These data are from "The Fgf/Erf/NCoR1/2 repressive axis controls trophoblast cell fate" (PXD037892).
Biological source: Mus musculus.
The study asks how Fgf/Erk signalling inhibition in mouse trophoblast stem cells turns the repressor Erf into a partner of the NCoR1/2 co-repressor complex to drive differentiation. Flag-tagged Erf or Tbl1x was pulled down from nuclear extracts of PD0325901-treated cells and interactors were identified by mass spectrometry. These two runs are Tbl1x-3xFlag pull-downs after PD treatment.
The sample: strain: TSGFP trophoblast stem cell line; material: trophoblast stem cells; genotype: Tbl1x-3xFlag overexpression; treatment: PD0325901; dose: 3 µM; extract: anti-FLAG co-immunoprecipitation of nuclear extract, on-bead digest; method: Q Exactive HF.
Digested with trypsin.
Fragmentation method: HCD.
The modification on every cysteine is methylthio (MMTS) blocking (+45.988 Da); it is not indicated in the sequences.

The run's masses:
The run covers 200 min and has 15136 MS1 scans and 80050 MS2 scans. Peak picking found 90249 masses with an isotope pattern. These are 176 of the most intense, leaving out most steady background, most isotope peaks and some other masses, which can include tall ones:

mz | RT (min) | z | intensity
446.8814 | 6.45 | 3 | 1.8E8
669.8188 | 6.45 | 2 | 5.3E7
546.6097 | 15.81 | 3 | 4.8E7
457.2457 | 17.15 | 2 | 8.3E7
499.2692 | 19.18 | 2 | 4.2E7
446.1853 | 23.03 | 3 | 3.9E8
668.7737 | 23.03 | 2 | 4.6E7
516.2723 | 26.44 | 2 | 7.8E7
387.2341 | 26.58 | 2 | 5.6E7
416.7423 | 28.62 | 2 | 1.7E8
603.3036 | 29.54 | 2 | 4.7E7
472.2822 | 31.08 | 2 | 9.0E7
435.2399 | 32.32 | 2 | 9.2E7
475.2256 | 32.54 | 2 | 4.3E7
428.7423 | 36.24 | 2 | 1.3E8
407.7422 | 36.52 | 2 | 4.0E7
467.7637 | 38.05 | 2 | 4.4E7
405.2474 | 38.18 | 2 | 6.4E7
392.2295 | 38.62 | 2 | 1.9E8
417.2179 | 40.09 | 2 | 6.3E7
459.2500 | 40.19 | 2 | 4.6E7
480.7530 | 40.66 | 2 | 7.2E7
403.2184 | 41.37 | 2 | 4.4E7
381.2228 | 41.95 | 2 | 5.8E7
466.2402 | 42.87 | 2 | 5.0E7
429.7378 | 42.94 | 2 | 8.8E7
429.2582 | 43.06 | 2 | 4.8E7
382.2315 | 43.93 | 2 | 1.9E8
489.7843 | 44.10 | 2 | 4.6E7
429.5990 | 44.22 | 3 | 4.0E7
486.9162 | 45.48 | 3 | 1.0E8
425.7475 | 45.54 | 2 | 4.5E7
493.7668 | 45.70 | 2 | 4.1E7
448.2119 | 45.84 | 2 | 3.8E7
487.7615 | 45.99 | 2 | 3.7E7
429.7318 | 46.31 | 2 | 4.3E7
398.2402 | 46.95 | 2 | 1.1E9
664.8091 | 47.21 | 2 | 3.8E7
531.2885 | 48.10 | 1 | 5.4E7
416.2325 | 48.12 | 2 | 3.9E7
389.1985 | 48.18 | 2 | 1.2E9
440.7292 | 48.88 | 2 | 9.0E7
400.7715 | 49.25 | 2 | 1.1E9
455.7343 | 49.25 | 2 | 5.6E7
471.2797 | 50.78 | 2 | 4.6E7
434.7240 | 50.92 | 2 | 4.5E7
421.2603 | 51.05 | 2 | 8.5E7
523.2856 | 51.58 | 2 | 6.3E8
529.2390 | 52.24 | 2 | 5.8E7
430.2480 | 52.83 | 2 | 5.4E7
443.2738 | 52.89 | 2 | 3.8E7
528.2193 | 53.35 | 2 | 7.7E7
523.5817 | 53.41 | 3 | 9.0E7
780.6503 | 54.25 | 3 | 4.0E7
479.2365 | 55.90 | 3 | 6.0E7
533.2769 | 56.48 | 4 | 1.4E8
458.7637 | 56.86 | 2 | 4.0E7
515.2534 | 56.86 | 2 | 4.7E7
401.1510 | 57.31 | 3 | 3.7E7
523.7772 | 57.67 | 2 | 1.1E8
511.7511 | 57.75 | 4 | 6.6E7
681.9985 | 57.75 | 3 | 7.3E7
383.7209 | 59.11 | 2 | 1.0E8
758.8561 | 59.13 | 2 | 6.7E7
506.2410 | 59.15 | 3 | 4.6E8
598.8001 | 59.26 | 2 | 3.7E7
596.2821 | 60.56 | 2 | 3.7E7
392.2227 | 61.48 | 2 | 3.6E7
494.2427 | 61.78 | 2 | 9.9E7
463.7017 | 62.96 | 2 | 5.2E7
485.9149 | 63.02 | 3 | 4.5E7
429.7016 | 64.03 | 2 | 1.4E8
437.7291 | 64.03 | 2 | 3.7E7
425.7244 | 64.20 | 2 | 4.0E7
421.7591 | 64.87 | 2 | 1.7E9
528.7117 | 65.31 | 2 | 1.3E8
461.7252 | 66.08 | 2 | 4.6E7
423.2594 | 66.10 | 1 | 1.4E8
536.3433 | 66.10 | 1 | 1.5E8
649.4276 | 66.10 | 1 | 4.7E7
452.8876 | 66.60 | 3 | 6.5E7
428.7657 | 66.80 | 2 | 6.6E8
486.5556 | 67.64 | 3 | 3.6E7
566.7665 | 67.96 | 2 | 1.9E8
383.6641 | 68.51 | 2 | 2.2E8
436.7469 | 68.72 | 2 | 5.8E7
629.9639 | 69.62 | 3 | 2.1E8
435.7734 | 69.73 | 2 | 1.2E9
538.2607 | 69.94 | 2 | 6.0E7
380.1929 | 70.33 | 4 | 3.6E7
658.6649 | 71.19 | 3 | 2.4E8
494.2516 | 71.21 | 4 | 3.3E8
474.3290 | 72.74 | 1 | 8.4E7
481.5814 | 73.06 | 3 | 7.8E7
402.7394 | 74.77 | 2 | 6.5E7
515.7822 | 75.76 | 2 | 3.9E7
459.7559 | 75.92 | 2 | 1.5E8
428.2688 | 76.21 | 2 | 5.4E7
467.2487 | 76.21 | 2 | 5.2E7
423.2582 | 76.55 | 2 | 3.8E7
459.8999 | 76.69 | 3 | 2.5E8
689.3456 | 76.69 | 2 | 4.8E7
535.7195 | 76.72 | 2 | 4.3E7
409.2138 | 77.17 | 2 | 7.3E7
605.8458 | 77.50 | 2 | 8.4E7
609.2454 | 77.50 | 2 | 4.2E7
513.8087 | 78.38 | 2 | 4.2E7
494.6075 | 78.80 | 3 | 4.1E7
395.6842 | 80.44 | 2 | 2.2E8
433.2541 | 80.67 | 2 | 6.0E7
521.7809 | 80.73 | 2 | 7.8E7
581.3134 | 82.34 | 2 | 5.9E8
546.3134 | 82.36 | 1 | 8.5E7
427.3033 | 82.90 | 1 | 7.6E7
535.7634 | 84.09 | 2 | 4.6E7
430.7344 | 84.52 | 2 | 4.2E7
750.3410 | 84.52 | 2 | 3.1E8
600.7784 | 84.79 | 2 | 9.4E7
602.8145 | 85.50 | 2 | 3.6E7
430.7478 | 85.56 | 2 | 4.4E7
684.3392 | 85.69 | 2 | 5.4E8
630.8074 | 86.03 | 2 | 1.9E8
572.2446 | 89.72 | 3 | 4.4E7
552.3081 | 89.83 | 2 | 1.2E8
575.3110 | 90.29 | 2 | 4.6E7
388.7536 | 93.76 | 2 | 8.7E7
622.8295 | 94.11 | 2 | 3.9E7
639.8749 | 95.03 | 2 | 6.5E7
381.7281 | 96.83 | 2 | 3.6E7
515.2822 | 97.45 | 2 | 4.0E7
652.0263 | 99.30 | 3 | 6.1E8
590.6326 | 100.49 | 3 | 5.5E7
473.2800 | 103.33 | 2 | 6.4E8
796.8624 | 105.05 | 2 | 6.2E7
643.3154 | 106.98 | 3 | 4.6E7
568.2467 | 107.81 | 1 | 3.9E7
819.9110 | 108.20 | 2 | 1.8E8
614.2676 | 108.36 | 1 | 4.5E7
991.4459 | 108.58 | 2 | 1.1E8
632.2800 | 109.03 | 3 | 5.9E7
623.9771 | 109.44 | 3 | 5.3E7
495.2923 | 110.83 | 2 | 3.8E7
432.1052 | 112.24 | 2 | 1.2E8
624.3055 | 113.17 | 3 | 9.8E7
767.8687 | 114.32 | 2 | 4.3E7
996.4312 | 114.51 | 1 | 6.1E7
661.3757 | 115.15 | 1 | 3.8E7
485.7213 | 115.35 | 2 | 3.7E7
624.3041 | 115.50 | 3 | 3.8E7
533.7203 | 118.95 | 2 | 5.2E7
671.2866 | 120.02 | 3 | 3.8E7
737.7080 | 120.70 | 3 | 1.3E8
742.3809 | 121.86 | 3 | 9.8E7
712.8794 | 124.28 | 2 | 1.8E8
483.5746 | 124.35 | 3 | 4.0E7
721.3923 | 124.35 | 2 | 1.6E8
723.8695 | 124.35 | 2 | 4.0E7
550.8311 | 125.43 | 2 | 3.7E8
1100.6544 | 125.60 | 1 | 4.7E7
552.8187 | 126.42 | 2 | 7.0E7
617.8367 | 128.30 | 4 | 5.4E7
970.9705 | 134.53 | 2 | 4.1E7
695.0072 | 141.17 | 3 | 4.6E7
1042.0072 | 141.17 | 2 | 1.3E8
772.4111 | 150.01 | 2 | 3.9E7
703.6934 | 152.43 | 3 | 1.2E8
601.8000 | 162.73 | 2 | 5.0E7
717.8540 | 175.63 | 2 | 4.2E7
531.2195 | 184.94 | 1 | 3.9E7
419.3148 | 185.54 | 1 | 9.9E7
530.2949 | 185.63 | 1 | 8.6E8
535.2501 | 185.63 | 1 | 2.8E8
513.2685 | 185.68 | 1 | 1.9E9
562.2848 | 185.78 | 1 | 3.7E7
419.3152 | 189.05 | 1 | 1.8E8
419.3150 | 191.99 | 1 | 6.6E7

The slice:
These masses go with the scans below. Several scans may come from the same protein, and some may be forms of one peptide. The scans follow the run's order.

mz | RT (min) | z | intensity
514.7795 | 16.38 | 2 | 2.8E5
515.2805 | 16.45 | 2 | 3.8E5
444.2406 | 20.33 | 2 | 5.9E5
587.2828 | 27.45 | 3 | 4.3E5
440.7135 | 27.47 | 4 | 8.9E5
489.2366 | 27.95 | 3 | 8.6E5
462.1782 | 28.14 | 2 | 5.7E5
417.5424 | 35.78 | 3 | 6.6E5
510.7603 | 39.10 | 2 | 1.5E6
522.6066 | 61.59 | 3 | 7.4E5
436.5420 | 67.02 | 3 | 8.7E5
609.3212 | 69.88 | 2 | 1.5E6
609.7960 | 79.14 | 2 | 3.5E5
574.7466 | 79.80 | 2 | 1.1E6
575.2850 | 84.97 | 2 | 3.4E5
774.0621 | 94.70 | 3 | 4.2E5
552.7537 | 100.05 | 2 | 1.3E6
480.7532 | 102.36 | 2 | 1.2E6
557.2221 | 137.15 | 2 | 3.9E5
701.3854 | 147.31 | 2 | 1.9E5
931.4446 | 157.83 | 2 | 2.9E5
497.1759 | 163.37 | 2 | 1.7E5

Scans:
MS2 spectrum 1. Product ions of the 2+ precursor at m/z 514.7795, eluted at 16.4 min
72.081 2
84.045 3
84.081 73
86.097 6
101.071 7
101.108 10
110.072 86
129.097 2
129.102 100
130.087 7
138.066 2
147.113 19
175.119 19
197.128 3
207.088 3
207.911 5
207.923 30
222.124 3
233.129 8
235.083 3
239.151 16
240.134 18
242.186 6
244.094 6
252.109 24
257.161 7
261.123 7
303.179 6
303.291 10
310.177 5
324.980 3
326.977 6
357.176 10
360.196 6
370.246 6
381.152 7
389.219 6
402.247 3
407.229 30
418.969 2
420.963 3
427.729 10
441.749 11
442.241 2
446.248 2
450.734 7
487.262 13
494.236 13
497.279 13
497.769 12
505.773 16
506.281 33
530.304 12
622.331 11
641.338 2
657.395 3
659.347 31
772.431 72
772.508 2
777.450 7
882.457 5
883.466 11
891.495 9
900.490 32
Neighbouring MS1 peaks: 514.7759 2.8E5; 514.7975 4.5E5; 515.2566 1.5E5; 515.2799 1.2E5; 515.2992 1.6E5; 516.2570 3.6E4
Fragment annotation:
147.113,y1
310.177,y2
407.229,y3
777.450,y6
891.495,y7
446.248,y7++
252.109,b2
381.152,b3
494.236,b4
622.331,b5
360.196,b6++
129.102,y1-H2O
130.087,y1-NH3
389.219,y3-H2O
235.083,b2-NH3
505.773,p-H2O++
357.176,NEL internal
84.045,E-H2O immonium
84.081,K-NH3 immonium
86.097,L/I immonium
101.108,K immonium
110.072,H immonium
Best hit: HNELKPYK
How sure: 99%
Another precursor seems to contribute: KQIEQVQR (2+), giving y1 175.119, b2 257.161, y2 303.179, b3 370.246, y3 402.247, y4 530.304, y5 659.347, y6 772.431, y7 900.490

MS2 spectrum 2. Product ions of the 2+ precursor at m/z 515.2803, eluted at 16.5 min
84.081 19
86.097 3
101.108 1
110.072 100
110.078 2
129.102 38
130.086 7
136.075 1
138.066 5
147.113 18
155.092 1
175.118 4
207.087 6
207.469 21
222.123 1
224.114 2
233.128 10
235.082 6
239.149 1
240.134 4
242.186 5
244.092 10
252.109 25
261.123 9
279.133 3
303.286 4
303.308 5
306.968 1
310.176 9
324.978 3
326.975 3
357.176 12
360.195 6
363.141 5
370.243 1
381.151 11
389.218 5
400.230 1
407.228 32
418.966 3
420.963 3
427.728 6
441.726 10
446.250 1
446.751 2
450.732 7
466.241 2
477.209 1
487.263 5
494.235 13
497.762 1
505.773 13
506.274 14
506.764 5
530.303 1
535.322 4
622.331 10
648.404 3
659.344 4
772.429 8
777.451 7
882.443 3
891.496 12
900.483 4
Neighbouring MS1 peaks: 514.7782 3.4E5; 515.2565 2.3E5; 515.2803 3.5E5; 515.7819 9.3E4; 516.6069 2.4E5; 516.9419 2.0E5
Fragment annotation:
147.113,y1
310.176,y2
407.228,y3
535.322,y4
648.404,y5
777.451,y6
891.496,y7
446.250,y7++
252.109,b2
381.151,b3
494.235,b4
622.331,b5
360.195,b6++
882.443,b7
441.726,b7++
129.102,y1-H2O
130.086,y1-NH3
389.218,y3-H2O
235.082,b2-NH3
363.141,b3-H2O
477.209,b4-NH3
224.114,a2
466.241,a4
505.773,p-H2O++
233.128,PY-CO internal
242.186,LK internal
244.092,NE internal
261.123,PY internal
357.176,NEL internal
84.081,K-NH3 immonium
86.097,L/I immonium
101.108,K immonium
110.072,H immonium
136.075,Y immonium
446.751,y7++ isotope
506.274,p-H2O++ isotope
Best hit: HNELKPYK via the M+1 peak
How sure: 99%

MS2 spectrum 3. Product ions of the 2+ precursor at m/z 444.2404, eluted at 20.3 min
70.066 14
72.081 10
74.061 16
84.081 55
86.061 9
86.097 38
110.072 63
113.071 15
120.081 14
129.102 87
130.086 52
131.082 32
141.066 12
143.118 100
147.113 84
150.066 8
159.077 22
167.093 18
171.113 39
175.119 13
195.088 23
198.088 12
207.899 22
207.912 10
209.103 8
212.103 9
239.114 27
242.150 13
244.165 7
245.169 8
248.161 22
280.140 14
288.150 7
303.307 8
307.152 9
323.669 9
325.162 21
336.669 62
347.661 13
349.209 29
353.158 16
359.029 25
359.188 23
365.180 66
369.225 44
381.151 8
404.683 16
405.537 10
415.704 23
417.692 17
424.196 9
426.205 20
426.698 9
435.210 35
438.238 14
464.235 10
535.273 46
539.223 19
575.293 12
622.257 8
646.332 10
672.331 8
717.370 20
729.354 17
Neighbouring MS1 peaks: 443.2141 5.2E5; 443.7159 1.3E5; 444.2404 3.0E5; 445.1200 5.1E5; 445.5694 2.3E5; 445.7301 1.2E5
Fragment annotation:
147.113,y1
438.238,y3
575.293,y4
288.150,y4++
646.332,y5
323.669,y5++
717.370,y6
359.188,y6++
171.113,b2
242.150,b3
129.102,y1-H2O
130.086,y1-NH3
143.118,a2
280.140,AAH internal
84.081,K-NH3 immonium
86.097,L/I immonium
110.072,H immonium
Best hit: GLAAHYQK
How sure: 98%

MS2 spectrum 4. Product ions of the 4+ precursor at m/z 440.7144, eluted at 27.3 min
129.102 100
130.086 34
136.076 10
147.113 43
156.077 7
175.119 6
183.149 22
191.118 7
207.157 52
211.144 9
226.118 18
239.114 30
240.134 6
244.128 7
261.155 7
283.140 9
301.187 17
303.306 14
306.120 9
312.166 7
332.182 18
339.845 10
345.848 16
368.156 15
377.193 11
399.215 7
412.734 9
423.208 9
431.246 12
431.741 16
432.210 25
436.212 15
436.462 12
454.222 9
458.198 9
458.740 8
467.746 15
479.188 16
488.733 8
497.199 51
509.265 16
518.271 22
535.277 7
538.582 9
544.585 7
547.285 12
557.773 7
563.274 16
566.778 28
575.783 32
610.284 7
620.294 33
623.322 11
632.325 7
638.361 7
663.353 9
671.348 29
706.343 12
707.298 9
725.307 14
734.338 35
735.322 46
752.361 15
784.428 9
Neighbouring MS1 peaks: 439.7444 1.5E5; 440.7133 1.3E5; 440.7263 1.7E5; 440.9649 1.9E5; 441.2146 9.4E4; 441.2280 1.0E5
Fragment annotation:
147.113,y1
399.215,y6++
467.746,y7++
312.166,y7+++
518.271,y8++
345.848,y8+++
575.783,y9++
632.325,y10++
239.114,b2
368.156,b3
497.199,b4
610.284,b5
725.307,b6
538.582,b13+++
129.102,y1-H2O
130.086,y1-NH3
458.740,y7-H2O++
509.265,y8-H2O++
566.778,y9-H2O++
623.322,y10-H2O++
752.361,y12-H2O++
479.188,b4-H2O
707.298,b6-H2O
436.212,p-H2O++++
436.462,p-NH3++++
Best hit: HTEELDTHLRDEHK
How sure: 99%

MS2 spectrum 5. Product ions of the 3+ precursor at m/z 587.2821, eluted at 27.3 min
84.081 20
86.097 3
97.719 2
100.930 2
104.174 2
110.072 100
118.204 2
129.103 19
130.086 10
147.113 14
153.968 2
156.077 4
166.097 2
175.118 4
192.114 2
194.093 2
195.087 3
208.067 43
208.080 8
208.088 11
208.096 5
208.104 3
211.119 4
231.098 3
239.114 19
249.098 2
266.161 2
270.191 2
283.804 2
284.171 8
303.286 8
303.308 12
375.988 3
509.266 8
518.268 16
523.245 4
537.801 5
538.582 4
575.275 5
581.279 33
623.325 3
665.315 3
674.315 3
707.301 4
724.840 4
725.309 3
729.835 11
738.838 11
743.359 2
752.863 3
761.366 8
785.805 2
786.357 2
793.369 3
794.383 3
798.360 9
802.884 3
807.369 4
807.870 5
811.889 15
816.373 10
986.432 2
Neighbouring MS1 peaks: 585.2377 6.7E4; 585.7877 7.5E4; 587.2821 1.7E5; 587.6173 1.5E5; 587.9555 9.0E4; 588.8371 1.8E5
Same neutral mass as scan 4, at another charge and at about the same time. Recurring here: scan 4's b2, b6, y1 and y8++.
Fragment annotation:
147.113,y1
284.171,y2
518.268,y8++
761.366,y12++
811.889,y13++
239.114,b2
725.309,b6
674.315,b11++
738.838,b12++
807.369,b13++
129.103,y1-H2O
130.086,y1-NH3
266.161,y2-H2O
509.266,y8-H2O++
623.325,y10-H2O++
802.884,y13-H2O++
707.301,b6-H2O
665.315,b11-H2O++
729.835,b12-H2O++
798.360,b13-H2O++
211.119,a2
581.279,p-H2O+++
231.098,TE internal
270.191,LR internal
84.081,K-NH3 immonium
86.097,L/I immonium
110.072,H immonium
807.870,b13++ isotope
Best hit: HTEELDTHLRDEHK
How sure: 99%

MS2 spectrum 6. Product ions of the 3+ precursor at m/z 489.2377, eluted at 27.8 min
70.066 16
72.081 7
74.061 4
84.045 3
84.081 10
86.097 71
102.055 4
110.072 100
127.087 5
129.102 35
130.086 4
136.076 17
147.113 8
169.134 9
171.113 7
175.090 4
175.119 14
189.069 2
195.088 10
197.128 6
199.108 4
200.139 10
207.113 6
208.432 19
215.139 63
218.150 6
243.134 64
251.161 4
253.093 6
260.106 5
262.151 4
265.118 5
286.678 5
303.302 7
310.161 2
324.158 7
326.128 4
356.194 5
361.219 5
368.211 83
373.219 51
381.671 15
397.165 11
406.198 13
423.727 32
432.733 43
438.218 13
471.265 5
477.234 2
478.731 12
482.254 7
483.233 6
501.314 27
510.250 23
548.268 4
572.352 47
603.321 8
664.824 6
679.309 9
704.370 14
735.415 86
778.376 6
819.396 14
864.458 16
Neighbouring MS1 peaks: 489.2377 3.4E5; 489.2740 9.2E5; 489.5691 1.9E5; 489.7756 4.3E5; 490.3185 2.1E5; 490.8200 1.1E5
Fragment annotation:
175.119,y1
262.151,y2
361.219,y3
603.321,y5
704.370,y6
819.396,y7
478.731,y8++
664.824,y12++
195.088,b2
326.128,b3
397.165,b4
510.250,b5
324.158,b6++
381.671,b7++
471.265,y4-H2O
482.254,a5
483.233,p-H2O+++
260.106,GMA internal
72.081,V immonium
74.061,T immonium
84.045,Q-NH3 immonium
86.097,L/I immonium
110.072,H immonium
Best hit: HGMALHDTNQVSR
How sure: 99%

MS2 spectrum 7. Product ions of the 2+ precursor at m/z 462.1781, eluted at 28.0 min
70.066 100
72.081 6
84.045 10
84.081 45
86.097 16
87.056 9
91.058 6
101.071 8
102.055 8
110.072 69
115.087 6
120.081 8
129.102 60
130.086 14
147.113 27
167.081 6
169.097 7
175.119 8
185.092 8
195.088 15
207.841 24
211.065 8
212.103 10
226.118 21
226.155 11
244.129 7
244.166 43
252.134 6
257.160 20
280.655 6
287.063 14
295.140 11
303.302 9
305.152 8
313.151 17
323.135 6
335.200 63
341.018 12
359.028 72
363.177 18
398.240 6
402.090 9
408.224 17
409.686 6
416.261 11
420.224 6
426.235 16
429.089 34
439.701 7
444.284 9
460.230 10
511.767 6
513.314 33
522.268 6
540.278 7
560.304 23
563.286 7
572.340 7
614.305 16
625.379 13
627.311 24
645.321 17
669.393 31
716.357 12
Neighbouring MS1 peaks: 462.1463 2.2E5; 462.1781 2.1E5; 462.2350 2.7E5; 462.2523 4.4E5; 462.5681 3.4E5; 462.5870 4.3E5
Fragment annotation:
147.113,y1
522.268,y4
287.063,b2
402.090,b3
129.102,y1-H2O
130.086,y1-NH3
244.129,y2-NH3
84.081,K-NH3 immonium
87.056,N immonium
110.072,H immonium
120.081,F immonium
Best hit: HCDFNNK
How sure: 90%
Another precursor seems to contribute: KPASSSSAPQSIPK (3+), giving b2 226.155, y2 244.166, y4 444.284, y5 572.340, b7 645.321, y6 669.393, b8 716.357

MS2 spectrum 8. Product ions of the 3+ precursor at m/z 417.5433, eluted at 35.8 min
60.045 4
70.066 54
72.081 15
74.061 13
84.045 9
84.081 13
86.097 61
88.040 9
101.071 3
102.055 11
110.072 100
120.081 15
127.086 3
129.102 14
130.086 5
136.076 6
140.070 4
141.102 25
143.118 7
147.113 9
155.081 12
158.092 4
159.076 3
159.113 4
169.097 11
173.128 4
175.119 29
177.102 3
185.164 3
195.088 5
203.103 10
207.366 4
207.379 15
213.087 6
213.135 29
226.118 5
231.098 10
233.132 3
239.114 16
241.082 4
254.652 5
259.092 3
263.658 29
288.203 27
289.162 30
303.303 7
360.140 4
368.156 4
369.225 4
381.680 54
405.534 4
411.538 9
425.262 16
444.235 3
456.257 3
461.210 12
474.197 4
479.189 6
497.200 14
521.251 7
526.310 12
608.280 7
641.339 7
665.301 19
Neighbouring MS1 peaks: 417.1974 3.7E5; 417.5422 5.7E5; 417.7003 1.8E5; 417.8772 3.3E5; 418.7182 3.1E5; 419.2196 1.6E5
Compared with scan 4, this peptide measures about 509.22 Da lighter. Shared peaks include scan 4's b2, b3 and b4. Shifted by that mass, divided by the ion's charge: that scan's y7++ to 213.135 (y3++ here), y8++ to 263.658 (y4++ here).
Fragment annotation:
175.119,y1
288.203,y2
425.262,y3
213.135,y3++
526.310,y4
263.658,y4++
641.339,y5
239.114,b2
368.156,b3
497.200,b4
158.092,y1-NH3
254.652,y4-H2O++
479.189,b4-H2O
411.538,p-H2O+++
203.103,TE-CO internal
213.087,TE-H2O internal
231.098,TE internal
241.082,EE-H2O internal
259.092,EE internal
360.140,TEE internal
74.061,T immonium
84.045,E-H2O immonium
86.097,L/I immonium
88.040,D immonium
102.055,E immonium
110.072,H immonium
Best hit: HTEELDTHLR
How sure: 99%
Another precursor seems to contribute: APGFGDNR (2+), giving b2 169.097, b3 226.118, y2 289.162, y4 461.210, y5 608.280, y6 665.301

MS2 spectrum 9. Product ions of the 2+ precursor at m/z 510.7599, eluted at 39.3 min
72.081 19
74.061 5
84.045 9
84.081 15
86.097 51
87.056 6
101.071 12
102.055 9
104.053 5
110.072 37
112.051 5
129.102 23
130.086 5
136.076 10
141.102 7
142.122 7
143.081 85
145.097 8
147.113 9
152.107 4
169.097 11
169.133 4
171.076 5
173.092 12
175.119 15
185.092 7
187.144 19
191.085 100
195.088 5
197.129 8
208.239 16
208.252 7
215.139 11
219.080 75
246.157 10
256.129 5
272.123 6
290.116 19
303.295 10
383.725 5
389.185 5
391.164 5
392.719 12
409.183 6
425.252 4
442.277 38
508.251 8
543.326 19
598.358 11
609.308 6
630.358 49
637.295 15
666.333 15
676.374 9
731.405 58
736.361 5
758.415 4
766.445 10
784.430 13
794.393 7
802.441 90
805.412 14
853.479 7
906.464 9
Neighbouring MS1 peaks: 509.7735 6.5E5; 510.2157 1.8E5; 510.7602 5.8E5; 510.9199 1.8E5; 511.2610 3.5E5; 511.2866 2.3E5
Fragment annotation:
175.119,y1
246.157,y2
442.277,y4
543.326,y5
630.358,y6
731.405,y7
802.441,y8
219.080,b2
290.116,b3
391.164,b4
425.252,y4-NH3
784.430,y8-H2O
392.719,y8-H2O++
191.085,a2
145.097,AT-CO internal
169.133,PV-CO internal
173.092,AT internal
197.129,PV internal
72.081,V immonium
74.061,T immonium
104.053,M immonium
Best hit: SMATSTPVAR
How sure: 99%

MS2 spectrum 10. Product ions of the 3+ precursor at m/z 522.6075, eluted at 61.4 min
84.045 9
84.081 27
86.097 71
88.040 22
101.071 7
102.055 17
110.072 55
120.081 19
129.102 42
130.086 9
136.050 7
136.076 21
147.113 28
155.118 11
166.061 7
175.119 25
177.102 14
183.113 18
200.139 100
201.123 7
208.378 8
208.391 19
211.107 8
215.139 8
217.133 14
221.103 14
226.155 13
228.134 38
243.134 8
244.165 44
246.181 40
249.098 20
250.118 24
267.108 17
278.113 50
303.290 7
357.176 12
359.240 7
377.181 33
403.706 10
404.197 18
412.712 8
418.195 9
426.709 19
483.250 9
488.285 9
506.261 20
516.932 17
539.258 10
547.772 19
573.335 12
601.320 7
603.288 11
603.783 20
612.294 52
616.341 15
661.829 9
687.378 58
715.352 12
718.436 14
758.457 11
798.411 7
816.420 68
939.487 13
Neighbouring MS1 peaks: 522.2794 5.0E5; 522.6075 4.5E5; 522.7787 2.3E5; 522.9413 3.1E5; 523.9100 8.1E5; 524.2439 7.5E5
Fragment annotation:
147.113,y1
244.165,y2
601.320,y5
715.352,b6
426.709,b7++
483.250,b8++
547.772,b9++
612.294,b10++
661.829,b11++
129.102,y1-H2O
130.086,y1-NH3
226.155,y2-H2O
418.195,b7-NH3++
539.258,b9-NH3++
603.288,b10-H2O++
603.783,b10-NH3++
101.071,a1
516.932,p-NH3+++
84.045,E-H2O immonium
84.081,K-NH3 immonium
86.097,L/I immonium
102.055,E immonium
110.072,H immonium
120.081,F immonium
Best hit: QERPFGHLEEVPK
How sure: 99%

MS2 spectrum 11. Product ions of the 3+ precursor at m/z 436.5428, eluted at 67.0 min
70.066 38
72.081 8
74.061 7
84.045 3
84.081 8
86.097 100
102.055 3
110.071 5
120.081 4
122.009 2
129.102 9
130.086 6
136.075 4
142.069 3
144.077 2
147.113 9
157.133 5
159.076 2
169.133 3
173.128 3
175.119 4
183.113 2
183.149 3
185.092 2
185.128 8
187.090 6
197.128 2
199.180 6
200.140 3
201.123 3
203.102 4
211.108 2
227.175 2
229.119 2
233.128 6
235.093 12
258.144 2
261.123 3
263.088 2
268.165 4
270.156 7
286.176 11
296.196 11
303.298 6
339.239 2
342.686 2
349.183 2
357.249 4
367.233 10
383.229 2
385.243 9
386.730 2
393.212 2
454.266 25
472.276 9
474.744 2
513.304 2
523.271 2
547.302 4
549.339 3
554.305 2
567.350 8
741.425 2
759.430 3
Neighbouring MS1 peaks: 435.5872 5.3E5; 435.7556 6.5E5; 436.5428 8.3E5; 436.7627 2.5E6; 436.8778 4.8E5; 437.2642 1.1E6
Fragment annotation:
147.113,y1
74.061,y1++
547.302,y5
342.686,y6++
393.212,y7++
474.744,y8++
523.271,y9++
349.183,y9+++
263.088,b2
129.102,y1-H2O
130.086,y1-NH3
258.144,y2-H2O
472.276,y4-H2O
235.093,a2
159.076,GT internal
233.128,PY-CO internal
261.123,PY internal
70.066,P immonium
84.045,E-H2O immonium
84.081,K-NH3 immonium
86.097,L/I immonium
102.055,E immonium
110.071,H immonium
136.075,Y immonium
Best hit: LCPYTHGTLEK
How sure: 99%

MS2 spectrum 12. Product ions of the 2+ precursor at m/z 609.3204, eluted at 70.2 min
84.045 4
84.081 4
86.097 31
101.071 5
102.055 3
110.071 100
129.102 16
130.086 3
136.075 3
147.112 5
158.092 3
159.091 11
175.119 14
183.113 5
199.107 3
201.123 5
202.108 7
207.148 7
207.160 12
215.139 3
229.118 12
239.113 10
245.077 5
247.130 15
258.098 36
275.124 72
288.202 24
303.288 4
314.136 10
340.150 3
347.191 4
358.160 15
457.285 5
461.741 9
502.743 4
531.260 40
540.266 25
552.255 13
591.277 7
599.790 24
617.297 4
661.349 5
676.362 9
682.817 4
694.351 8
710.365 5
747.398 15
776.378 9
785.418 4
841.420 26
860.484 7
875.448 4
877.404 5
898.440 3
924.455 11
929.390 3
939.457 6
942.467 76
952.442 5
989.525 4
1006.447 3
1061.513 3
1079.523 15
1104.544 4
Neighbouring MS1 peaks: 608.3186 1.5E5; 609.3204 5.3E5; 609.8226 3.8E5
Fragment annotation:
147.112,y1
676.362,y6
747.398,y7
860.484,y8
989.525,y9
1104.544,y10
229.118,b2
358.160,b3
129.102,y1-H2O
130.086,y1-NH3
340.150,b3-H2O
201.123,a2
84.045,E-H2O immonium
84.081,K-NH3 immonium
86.097,L/I immonium
101.071,Q immonium
102.055,E immonium
Best hit: IDEIASNLQSK
How sure: 90%

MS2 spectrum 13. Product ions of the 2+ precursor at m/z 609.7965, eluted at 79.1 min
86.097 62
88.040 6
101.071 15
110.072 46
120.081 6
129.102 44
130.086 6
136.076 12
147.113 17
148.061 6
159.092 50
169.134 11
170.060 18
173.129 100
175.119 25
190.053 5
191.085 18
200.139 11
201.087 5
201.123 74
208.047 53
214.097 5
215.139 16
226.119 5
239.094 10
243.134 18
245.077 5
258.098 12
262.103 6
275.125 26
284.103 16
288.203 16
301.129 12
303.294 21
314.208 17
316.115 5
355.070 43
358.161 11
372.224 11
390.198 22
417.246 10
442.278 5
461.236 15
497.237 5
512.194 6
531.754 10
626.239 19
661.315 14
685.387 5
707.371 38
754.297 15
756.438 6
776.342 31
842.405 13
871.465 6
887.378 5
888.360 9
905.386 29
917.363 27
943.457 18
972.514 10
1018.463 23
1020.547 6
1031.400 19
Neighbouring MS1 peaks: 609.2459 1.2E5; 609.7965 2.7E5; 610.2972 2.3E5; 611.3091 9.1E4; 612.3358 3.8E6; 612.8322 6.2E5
Fragment annotation:
148.061,y1
262.103,y2
390.198,y3
461.236,y4
661.315,y6
776.342,y7
905.386,y8
1018.463,y9
201.123,b2
314.208,b3
245.077,y2-NH3
887.378,y8-H2O
888.360,y8-NH3
173.129,a2
316.115,EDA internal
358.161,LED internal
86.097,L/I immonium
88.040,D immonium
Best hit: SLLEDAEAKNE
How sure: 99%

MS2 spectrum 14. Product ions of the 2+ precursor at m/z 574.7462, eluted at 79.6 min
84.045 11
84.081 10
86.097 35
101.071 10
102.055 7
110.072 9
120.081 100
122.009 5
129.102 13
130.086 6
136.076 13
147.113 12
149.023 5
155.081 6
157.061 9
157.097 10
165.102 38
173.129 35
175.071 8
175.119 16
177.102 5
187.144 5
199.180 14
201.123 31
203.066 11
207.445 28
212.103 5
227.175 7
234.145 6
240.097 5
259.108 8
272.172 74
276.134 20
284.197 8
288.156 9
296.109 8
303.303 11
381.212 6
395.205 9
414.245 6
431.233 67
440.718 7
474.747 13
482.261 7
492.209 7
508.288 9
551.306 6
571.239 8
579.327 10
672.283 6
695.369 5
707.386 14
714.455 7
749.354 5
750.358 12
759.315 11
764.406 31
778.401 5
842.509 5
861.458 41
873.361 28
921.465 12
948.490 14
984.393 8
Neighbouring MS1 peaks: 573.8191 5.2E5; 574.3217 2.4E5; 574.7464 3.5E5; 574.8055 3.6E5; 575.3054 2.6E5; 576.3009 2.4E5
Fragment annotation:
147.113,y1
296.109,y2
571.239,y4
672.283,y5
759.315,y6
873.361,y7
276.134,b2
129.102,y1-H2O
130.086,y1-NH3
984.393,y8-NH3
492.209,y8-H2O++
259.108,b2-NH3
84.045,Q-NH3 immonium
84.081,K-NH3 immonium
101.071,Q immonium
120.081,F immonium
Best hit: FQNSTFQCK
How sure: 99%
Another precursor seems to contribute: SLSPGGAALGYR (2+), giving y1 175.119, b2 201.123, b3 288.156, y3 395.205, y4 508.288, y5 579.327, y7 707.386, y8 764.406, y9 861.458, y10 948.490

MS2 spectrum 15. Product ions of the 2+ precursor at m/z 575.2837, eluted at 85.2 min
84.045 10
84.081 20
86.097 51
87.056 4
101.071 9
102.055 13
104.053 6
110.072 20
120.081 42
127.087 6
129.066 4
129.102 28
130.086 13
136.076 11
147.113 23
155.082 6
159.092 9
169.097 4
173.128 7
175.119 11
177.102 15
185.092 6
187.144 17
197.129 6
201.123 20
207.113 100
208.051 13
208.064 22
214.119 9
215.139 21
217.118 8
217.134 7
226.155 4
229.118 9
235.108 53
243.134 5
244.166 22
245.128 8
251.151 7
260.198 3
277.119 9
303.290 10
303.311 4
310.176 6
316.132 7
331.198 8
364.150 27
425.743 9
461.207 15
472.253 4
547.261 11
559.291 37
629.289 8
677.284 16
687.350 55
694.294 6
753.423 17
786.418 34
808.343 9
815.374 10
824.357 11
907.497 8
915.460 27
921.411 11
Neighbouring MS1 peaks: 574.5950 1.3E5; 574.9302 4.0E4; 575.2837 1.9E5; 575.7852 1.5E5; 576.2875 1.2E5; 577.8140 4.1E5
Fragment annotation:
147.113,y1
244.166,y2
331.198,y3
559.291,y5
687.350,y7
786.418,y8
915.460,y9
235.108,b2
364.150,b3
129.102,y1-H2O
130.086,y1-NH3
226.155,y2-H2O
207.113,a2
101.071,GA-CO internal
129.066,GA internal
169.097,AP internal
185.092,SP internal
201.123,EV-CO internal
229.118,EV internal
277.119,FE internal
316.132,PMS internal
84.045,E-H2O immonium
84.081,K-NH3 immonium
102.055,E immonium
104.053,M immonium
120.081,F immonium
Best hit: SFEVGAPMSPK
How sure: 99%

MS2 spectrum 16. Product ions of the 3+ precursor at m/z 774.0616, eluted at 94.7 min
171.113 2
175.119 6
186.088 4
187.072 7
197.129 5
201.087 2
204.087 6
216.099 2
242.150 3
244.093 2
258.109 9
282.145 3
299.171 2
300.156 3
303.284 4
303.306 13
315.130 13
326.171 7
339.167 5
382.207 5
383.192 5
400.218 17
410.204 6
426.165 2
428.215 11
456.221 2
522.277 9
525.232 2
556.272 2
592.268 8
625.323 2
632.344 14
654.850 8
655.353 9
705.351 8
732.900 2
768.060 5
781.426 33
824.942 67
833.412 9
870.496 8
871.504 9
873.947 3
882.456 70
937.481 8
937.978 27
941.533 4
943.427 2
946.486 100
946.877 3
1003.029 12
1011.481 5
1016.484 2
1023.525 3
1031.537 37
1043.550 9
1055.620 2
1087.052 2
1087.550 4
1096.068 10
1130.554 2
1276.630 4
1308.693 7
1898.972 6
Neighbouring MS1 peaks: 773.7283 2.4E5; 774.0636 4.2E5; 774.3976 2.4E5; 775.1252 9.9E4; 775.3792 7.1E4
Fragment annotation:
175.119,y1
592.268,y5
705.351,y6
833.412,y7
1043.550,y9
522.277,y9++
1308.693,y12
654.850,y12++
732.900,y13++
781.426,y14++
824.942,y15++
882.456,y16++
1003.029,y18++
1031.537,y19++
1096.068,y20++
258.109,b3
315.130,b4
428.215,b5
556.272,b6
1011.481,b10
1276.630,b13
873.947,y16-NH3++
937.481,y17-H2O++
937.978,y17-NH3++
1087.052,y20-H2O++
1087.550,y20-NH3++
410.204,b5-H2O
400.218,a5
768.060,p-NH3+++
171.113,GL internal
187.072,EG internal
201.087,AE internal
216.099,QD-CO internal
242.150,LQ internal
244.093,QD internal
282.145,EGL-H2O internal
299.171,GLQ internal
300.156,EGL internal
456.221,DSPR internal
655.353,y12++ isotope
Best hit: GAEGLQDSPRPPAPLQLNSSER via the M+1 peak
How sure: 99%

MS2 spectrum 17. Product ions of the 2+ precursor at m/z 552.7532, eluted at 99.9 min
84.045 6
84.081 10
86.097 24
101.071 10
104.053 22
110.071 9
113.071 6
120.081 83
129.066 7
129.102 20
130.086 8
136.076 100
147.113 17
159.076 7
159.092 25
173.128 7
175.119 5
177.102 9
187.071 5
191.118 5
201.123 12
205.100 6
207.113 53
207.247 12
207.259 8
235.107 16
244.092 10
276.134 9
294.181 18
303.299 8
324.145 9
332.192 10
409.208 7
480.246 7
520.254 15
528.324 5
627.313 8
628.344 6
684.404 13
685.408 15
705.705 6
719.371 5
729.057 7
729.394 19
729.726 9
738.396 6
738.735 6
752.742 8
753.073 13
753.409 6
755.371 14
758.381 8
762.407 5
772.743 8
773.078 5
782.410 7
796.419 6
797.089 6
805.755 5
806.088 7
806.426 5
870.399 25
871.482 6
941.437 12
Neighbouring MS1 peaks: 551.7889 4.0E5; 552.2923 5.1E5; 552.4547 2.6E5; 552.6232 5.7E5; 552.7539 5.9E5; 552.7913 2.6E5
Fragment annotation:
147.113,y1
294.181,y2
409.208,y3
480.246,y4
627.313,y5
755.371,y7
870.399,y8
941.437,y9
235.107,b2
129.102,y1-H2O
130.086,y1-NH3
207.113,a2
101.071,GA-CO internal
129.066,GA internal
159.076,AD-CO internal
187.071,AD internal
244.092,ADG internal
276.134,GAF internal
84.081,K-NH3 immonium
120.081,F immonium
136.076,Y immonium
Best hit: YADGAFADFK
How sure: 99%

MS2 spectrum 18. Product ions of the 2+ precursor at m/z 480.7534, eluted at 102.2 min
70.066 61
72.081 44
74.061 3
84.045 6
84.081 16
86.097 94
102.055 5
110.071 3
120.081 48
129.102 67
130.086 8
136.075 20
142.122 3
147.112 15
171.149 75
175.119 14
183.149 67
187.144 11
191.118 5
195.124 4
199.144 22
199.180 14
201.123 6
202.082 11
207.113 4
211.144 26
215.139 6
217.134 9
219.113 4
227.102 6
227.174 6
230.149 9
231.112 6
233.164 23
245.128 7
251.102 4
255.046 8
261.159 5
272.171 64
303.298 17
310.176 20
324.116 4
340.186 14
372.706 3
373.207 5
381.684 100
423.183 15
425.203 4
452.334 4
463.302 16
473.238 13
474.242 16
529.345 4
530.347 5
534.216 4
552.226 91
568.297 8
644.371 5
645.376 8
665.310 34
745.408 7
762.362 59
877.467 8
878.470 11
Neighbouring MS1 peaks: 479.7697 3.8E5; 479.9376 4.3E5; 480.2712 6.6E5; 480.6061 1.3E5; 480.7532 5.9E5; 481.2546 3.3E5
Fragment annotation:
175.119,y1
324.116,y2
423.183,y3
552.226,y4
665.310,y5
762.362,y6
381.684,y6++
199.144,b2
534.216,y4-H2O
171.149,a2
183.149,PI-CO internal
211.144,PI internal
340.186,PIE internal
70.066,P immonium
72.081,V immonium
84.045,E-H2O immonium
86.097,L/I immonium
102.055,E immonium
Best hit: VVPIEVCR
How sure: 99%

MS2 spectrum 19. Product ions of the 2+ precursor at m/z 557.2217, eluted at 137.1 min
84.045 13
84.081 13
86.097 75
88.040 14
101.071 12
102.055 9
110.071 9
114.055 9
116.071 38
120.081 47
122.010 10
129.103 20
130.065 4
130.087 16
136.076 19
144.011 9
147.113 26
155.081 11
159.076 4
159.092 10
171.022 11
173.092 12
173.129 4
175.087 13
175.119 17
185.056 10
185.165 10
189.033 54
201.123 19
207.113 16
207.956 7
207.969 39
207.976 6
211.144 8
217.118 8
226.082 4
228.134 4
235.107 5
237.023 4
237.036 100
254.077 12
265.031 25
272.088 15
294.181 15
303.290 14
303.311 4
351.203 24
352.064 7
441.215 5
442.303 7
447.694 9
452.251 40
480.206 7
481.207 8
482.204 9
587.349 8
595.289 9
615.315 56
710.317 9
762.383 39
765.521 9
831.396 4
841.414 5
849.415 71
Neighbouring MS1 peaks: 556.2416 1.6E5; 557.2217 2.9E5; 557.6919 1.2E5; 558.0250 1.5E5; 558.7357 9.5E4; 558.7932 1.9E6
Fragment annotation:
147.113,y1
294.181,y2
351.203,y3
452.251,y4
615.315,y5
762.383,y6
849.415,y7
265.031,b2
352.064,b3
129.103,y1-H2O
130.087,y1-NH3
88.040,a1
237.036,a2
159.076,TG internal
207.113,SF-CO internal
235.107,SF internal
84.081,K-NH3 immonium
120.081,F immonium
136.076,Y immonium
Best hit: DCSFYTGFK
How sure: 99%

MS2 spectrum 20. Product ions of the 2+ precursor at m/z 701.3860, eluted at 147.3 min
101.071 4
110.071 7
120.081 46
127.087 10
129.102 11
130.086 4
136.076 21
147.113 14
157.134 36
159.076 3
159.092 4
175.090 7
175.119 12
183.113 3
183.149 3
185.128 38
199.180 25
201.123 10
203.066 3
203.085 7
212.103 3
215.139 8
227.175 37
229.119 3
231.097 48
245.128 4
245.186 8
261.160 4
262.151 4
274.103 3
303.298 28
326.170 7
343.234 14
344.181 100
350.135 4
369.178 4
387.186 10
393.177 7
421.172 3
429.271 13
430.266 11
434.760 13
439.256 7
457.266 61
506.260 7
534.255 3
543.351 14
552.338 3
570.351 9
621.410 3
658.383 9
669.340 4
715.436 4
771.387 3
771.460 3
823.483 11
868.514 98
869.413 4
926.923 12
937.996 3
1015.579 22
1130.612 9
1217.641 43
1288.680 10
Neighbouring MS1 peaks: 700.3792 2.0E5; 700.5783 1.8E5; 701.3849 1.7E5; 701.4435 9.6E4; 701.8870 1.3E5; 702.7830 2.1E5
Fragment annotation:
147.113,y1
343.234,y3
430.266,y4
543.351,y5
658.383,y6
771.460,y7
868.514,y8
434.760,y8++
1015.579,y9
1130.612,y10
1217.641,y11
1288.680,y12
185.128,b2
387.186,b4
534.255,b5
129.102,y1-H2O
130.086,y1-NH3
369.178,b4-H2O
157.134,a2
506.260,a5
159.076,AS internal
183.113,LS-H2O internal
201.123,LS internal
203.066,SD internal
229.119,LD internal
245.128,FP internal
274.103,ASD internal
326.170,PLD internal
350.135,SDF internal
421.172,ASDF internal
439.256,PLDL internal
120.081,F immonium
Best hit: LASDFPLDLSPVK
How sure: 99%

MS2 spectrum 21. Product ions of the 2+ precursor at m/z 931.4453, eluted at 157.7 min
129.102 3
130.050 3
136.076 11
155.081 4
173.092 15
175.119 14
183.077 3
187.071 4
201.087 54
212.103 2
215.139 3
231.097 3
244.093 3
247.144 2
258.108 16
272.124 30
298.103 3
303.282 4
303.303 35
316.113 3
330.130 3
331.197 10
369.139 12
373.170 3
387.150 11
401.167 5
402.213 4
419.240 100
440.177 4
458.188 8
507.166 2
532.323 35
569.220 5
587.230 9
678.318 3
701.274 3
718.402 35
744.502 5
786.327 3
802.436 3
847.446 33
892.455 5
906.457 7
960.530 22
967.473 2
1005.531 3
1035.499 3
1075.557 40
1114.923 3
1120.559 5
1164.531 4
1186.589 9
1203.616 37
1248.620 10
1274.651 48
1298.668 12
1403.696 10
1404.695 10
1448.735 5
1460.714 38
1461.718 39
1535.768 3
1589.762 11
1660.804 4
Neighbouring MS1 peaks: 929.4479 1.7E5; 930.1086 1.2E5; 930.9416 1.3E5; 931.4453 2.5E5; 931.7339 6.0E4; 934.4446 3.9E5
Fragment annotation:
175.119,y1
419.240,y3
532.323,y4
718.402,y5
847.446,y6
960.530,y7
1075.557,y8
1203.616,y9
1274.651,y10
1403.696,y11
1460.714,y12
1589.762,y13
1660.804,y14
201.087,b2
272.124,b3
401.167,b4
458.188,b5
587.230,b6
786.327,b8
402.213,y3-NH3
1186.589,y9-NH3
183.077,b2-H2O
440.177,b5-H2O
569.220,b6-H2O
173.092,a2
373.170,a4
187.071,EG internal
244.093,QD internal
258.108,AEG internal
298.103,EGE-H2O internal
316.113,EGE internal
330.130,EAE internal
387.150,EAEG internal
1404.695,y11 isotope
1461.718,y12 isotope
Best hit: AEAEGEAQDIEWLPFR via the M+1 peak
How sure: 99%

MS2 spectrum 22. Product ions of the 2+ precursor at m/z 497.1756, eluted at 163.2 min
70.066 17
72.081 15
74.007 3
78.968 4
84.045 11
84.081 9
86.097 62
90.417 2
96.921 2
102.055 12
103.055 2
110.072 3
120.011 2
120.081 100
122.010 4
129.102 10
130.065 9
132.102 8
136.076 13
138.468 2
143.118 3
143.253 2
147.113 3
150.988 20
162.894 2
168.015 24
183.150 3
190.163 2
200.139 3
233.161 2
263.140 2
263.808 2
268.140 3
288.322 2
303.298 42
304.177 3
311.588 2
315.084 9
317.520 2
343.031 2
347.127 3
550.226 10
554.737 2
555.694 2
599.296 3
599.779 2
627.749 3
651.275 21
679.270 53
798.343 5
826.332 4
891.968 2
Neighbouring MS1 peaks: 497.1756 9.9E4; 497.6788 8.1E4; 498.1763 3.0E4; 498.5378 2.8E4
Fragment annotation:
168.015,y1
315.084,y2
304.177,b2
550.226,b4
679.270,b5
826.332,b6
651.275,a5
798.343,a6
70.066,P immonium
84.045,E-H2O immonium
102.055,E immonium
120.081,F immonium
Best hit: RFPCEFC
How sure: 85%
Next best: anything else (15%)

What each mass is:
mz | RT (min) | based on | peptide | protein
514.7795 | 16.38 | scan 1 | HNELKPYK | Znf462
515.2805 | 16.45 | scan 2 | HNELKPYK via the M+1 peak | Znf462
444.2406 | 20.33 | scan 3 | GLAAHYQK | Znf462
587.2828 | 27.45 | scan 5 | HTEELDTHLRDEHK | Znf462
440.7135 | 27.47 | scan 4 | HTEELDTHLRDEHK | Znf462
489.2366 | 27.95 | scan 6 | HGMALHDTNQVSR | a variant or close relative of Znf462
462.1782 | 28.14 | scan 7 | HCDFNNK | Znf462
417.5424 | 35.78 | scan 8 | HTEELDTHLR | Znf462
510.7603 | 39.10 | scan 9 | SMATSTPVAR | Znf462
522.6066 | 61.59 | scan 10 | QERPFGHLEEVPK | Znf462
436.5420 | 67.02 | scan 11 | LCPYTHGTLEK | Znf462
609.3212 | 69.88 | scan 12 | IDEIASNLQSK | Znf462
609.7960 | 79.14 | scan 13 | SLLEDAEAKNE | Znf462
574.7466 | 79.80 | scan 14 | FQNSTFQCK | Znf462
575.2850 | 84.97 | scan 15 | SFEVGAPMSPK | Znf462
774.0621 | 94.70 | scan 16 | GAEGLQDSPRPPAPLQLNSSER via the M+1 peak | Znf462
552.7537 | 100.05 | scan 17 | YADGAFADFK | Znf462
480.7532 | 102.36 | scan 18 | VVPIEVCR | Znf462
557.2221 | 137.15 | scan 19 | DCSFYTGFK | Znf462
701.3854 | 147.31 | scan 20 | LASDFPLDLSPVK | Znf462
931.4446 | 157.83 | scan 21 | AEAEGEAQDIEWLPFR via the M+1 peak | a variant or close relative of Znf462
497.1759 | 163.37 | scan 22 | RFPCEFC | Znf462 (or a close relative)

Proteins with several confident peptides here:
- Scans 1, 2, 3, 4, 5, 6, 7, 8, 9, 10, 11, 12, 13, 14, 15, 16, 17, 18, 19, 20, 21 and 22: 20 peptides of Zinc finger protein 462 (Znf462, B1AWL2) or of its close relatives.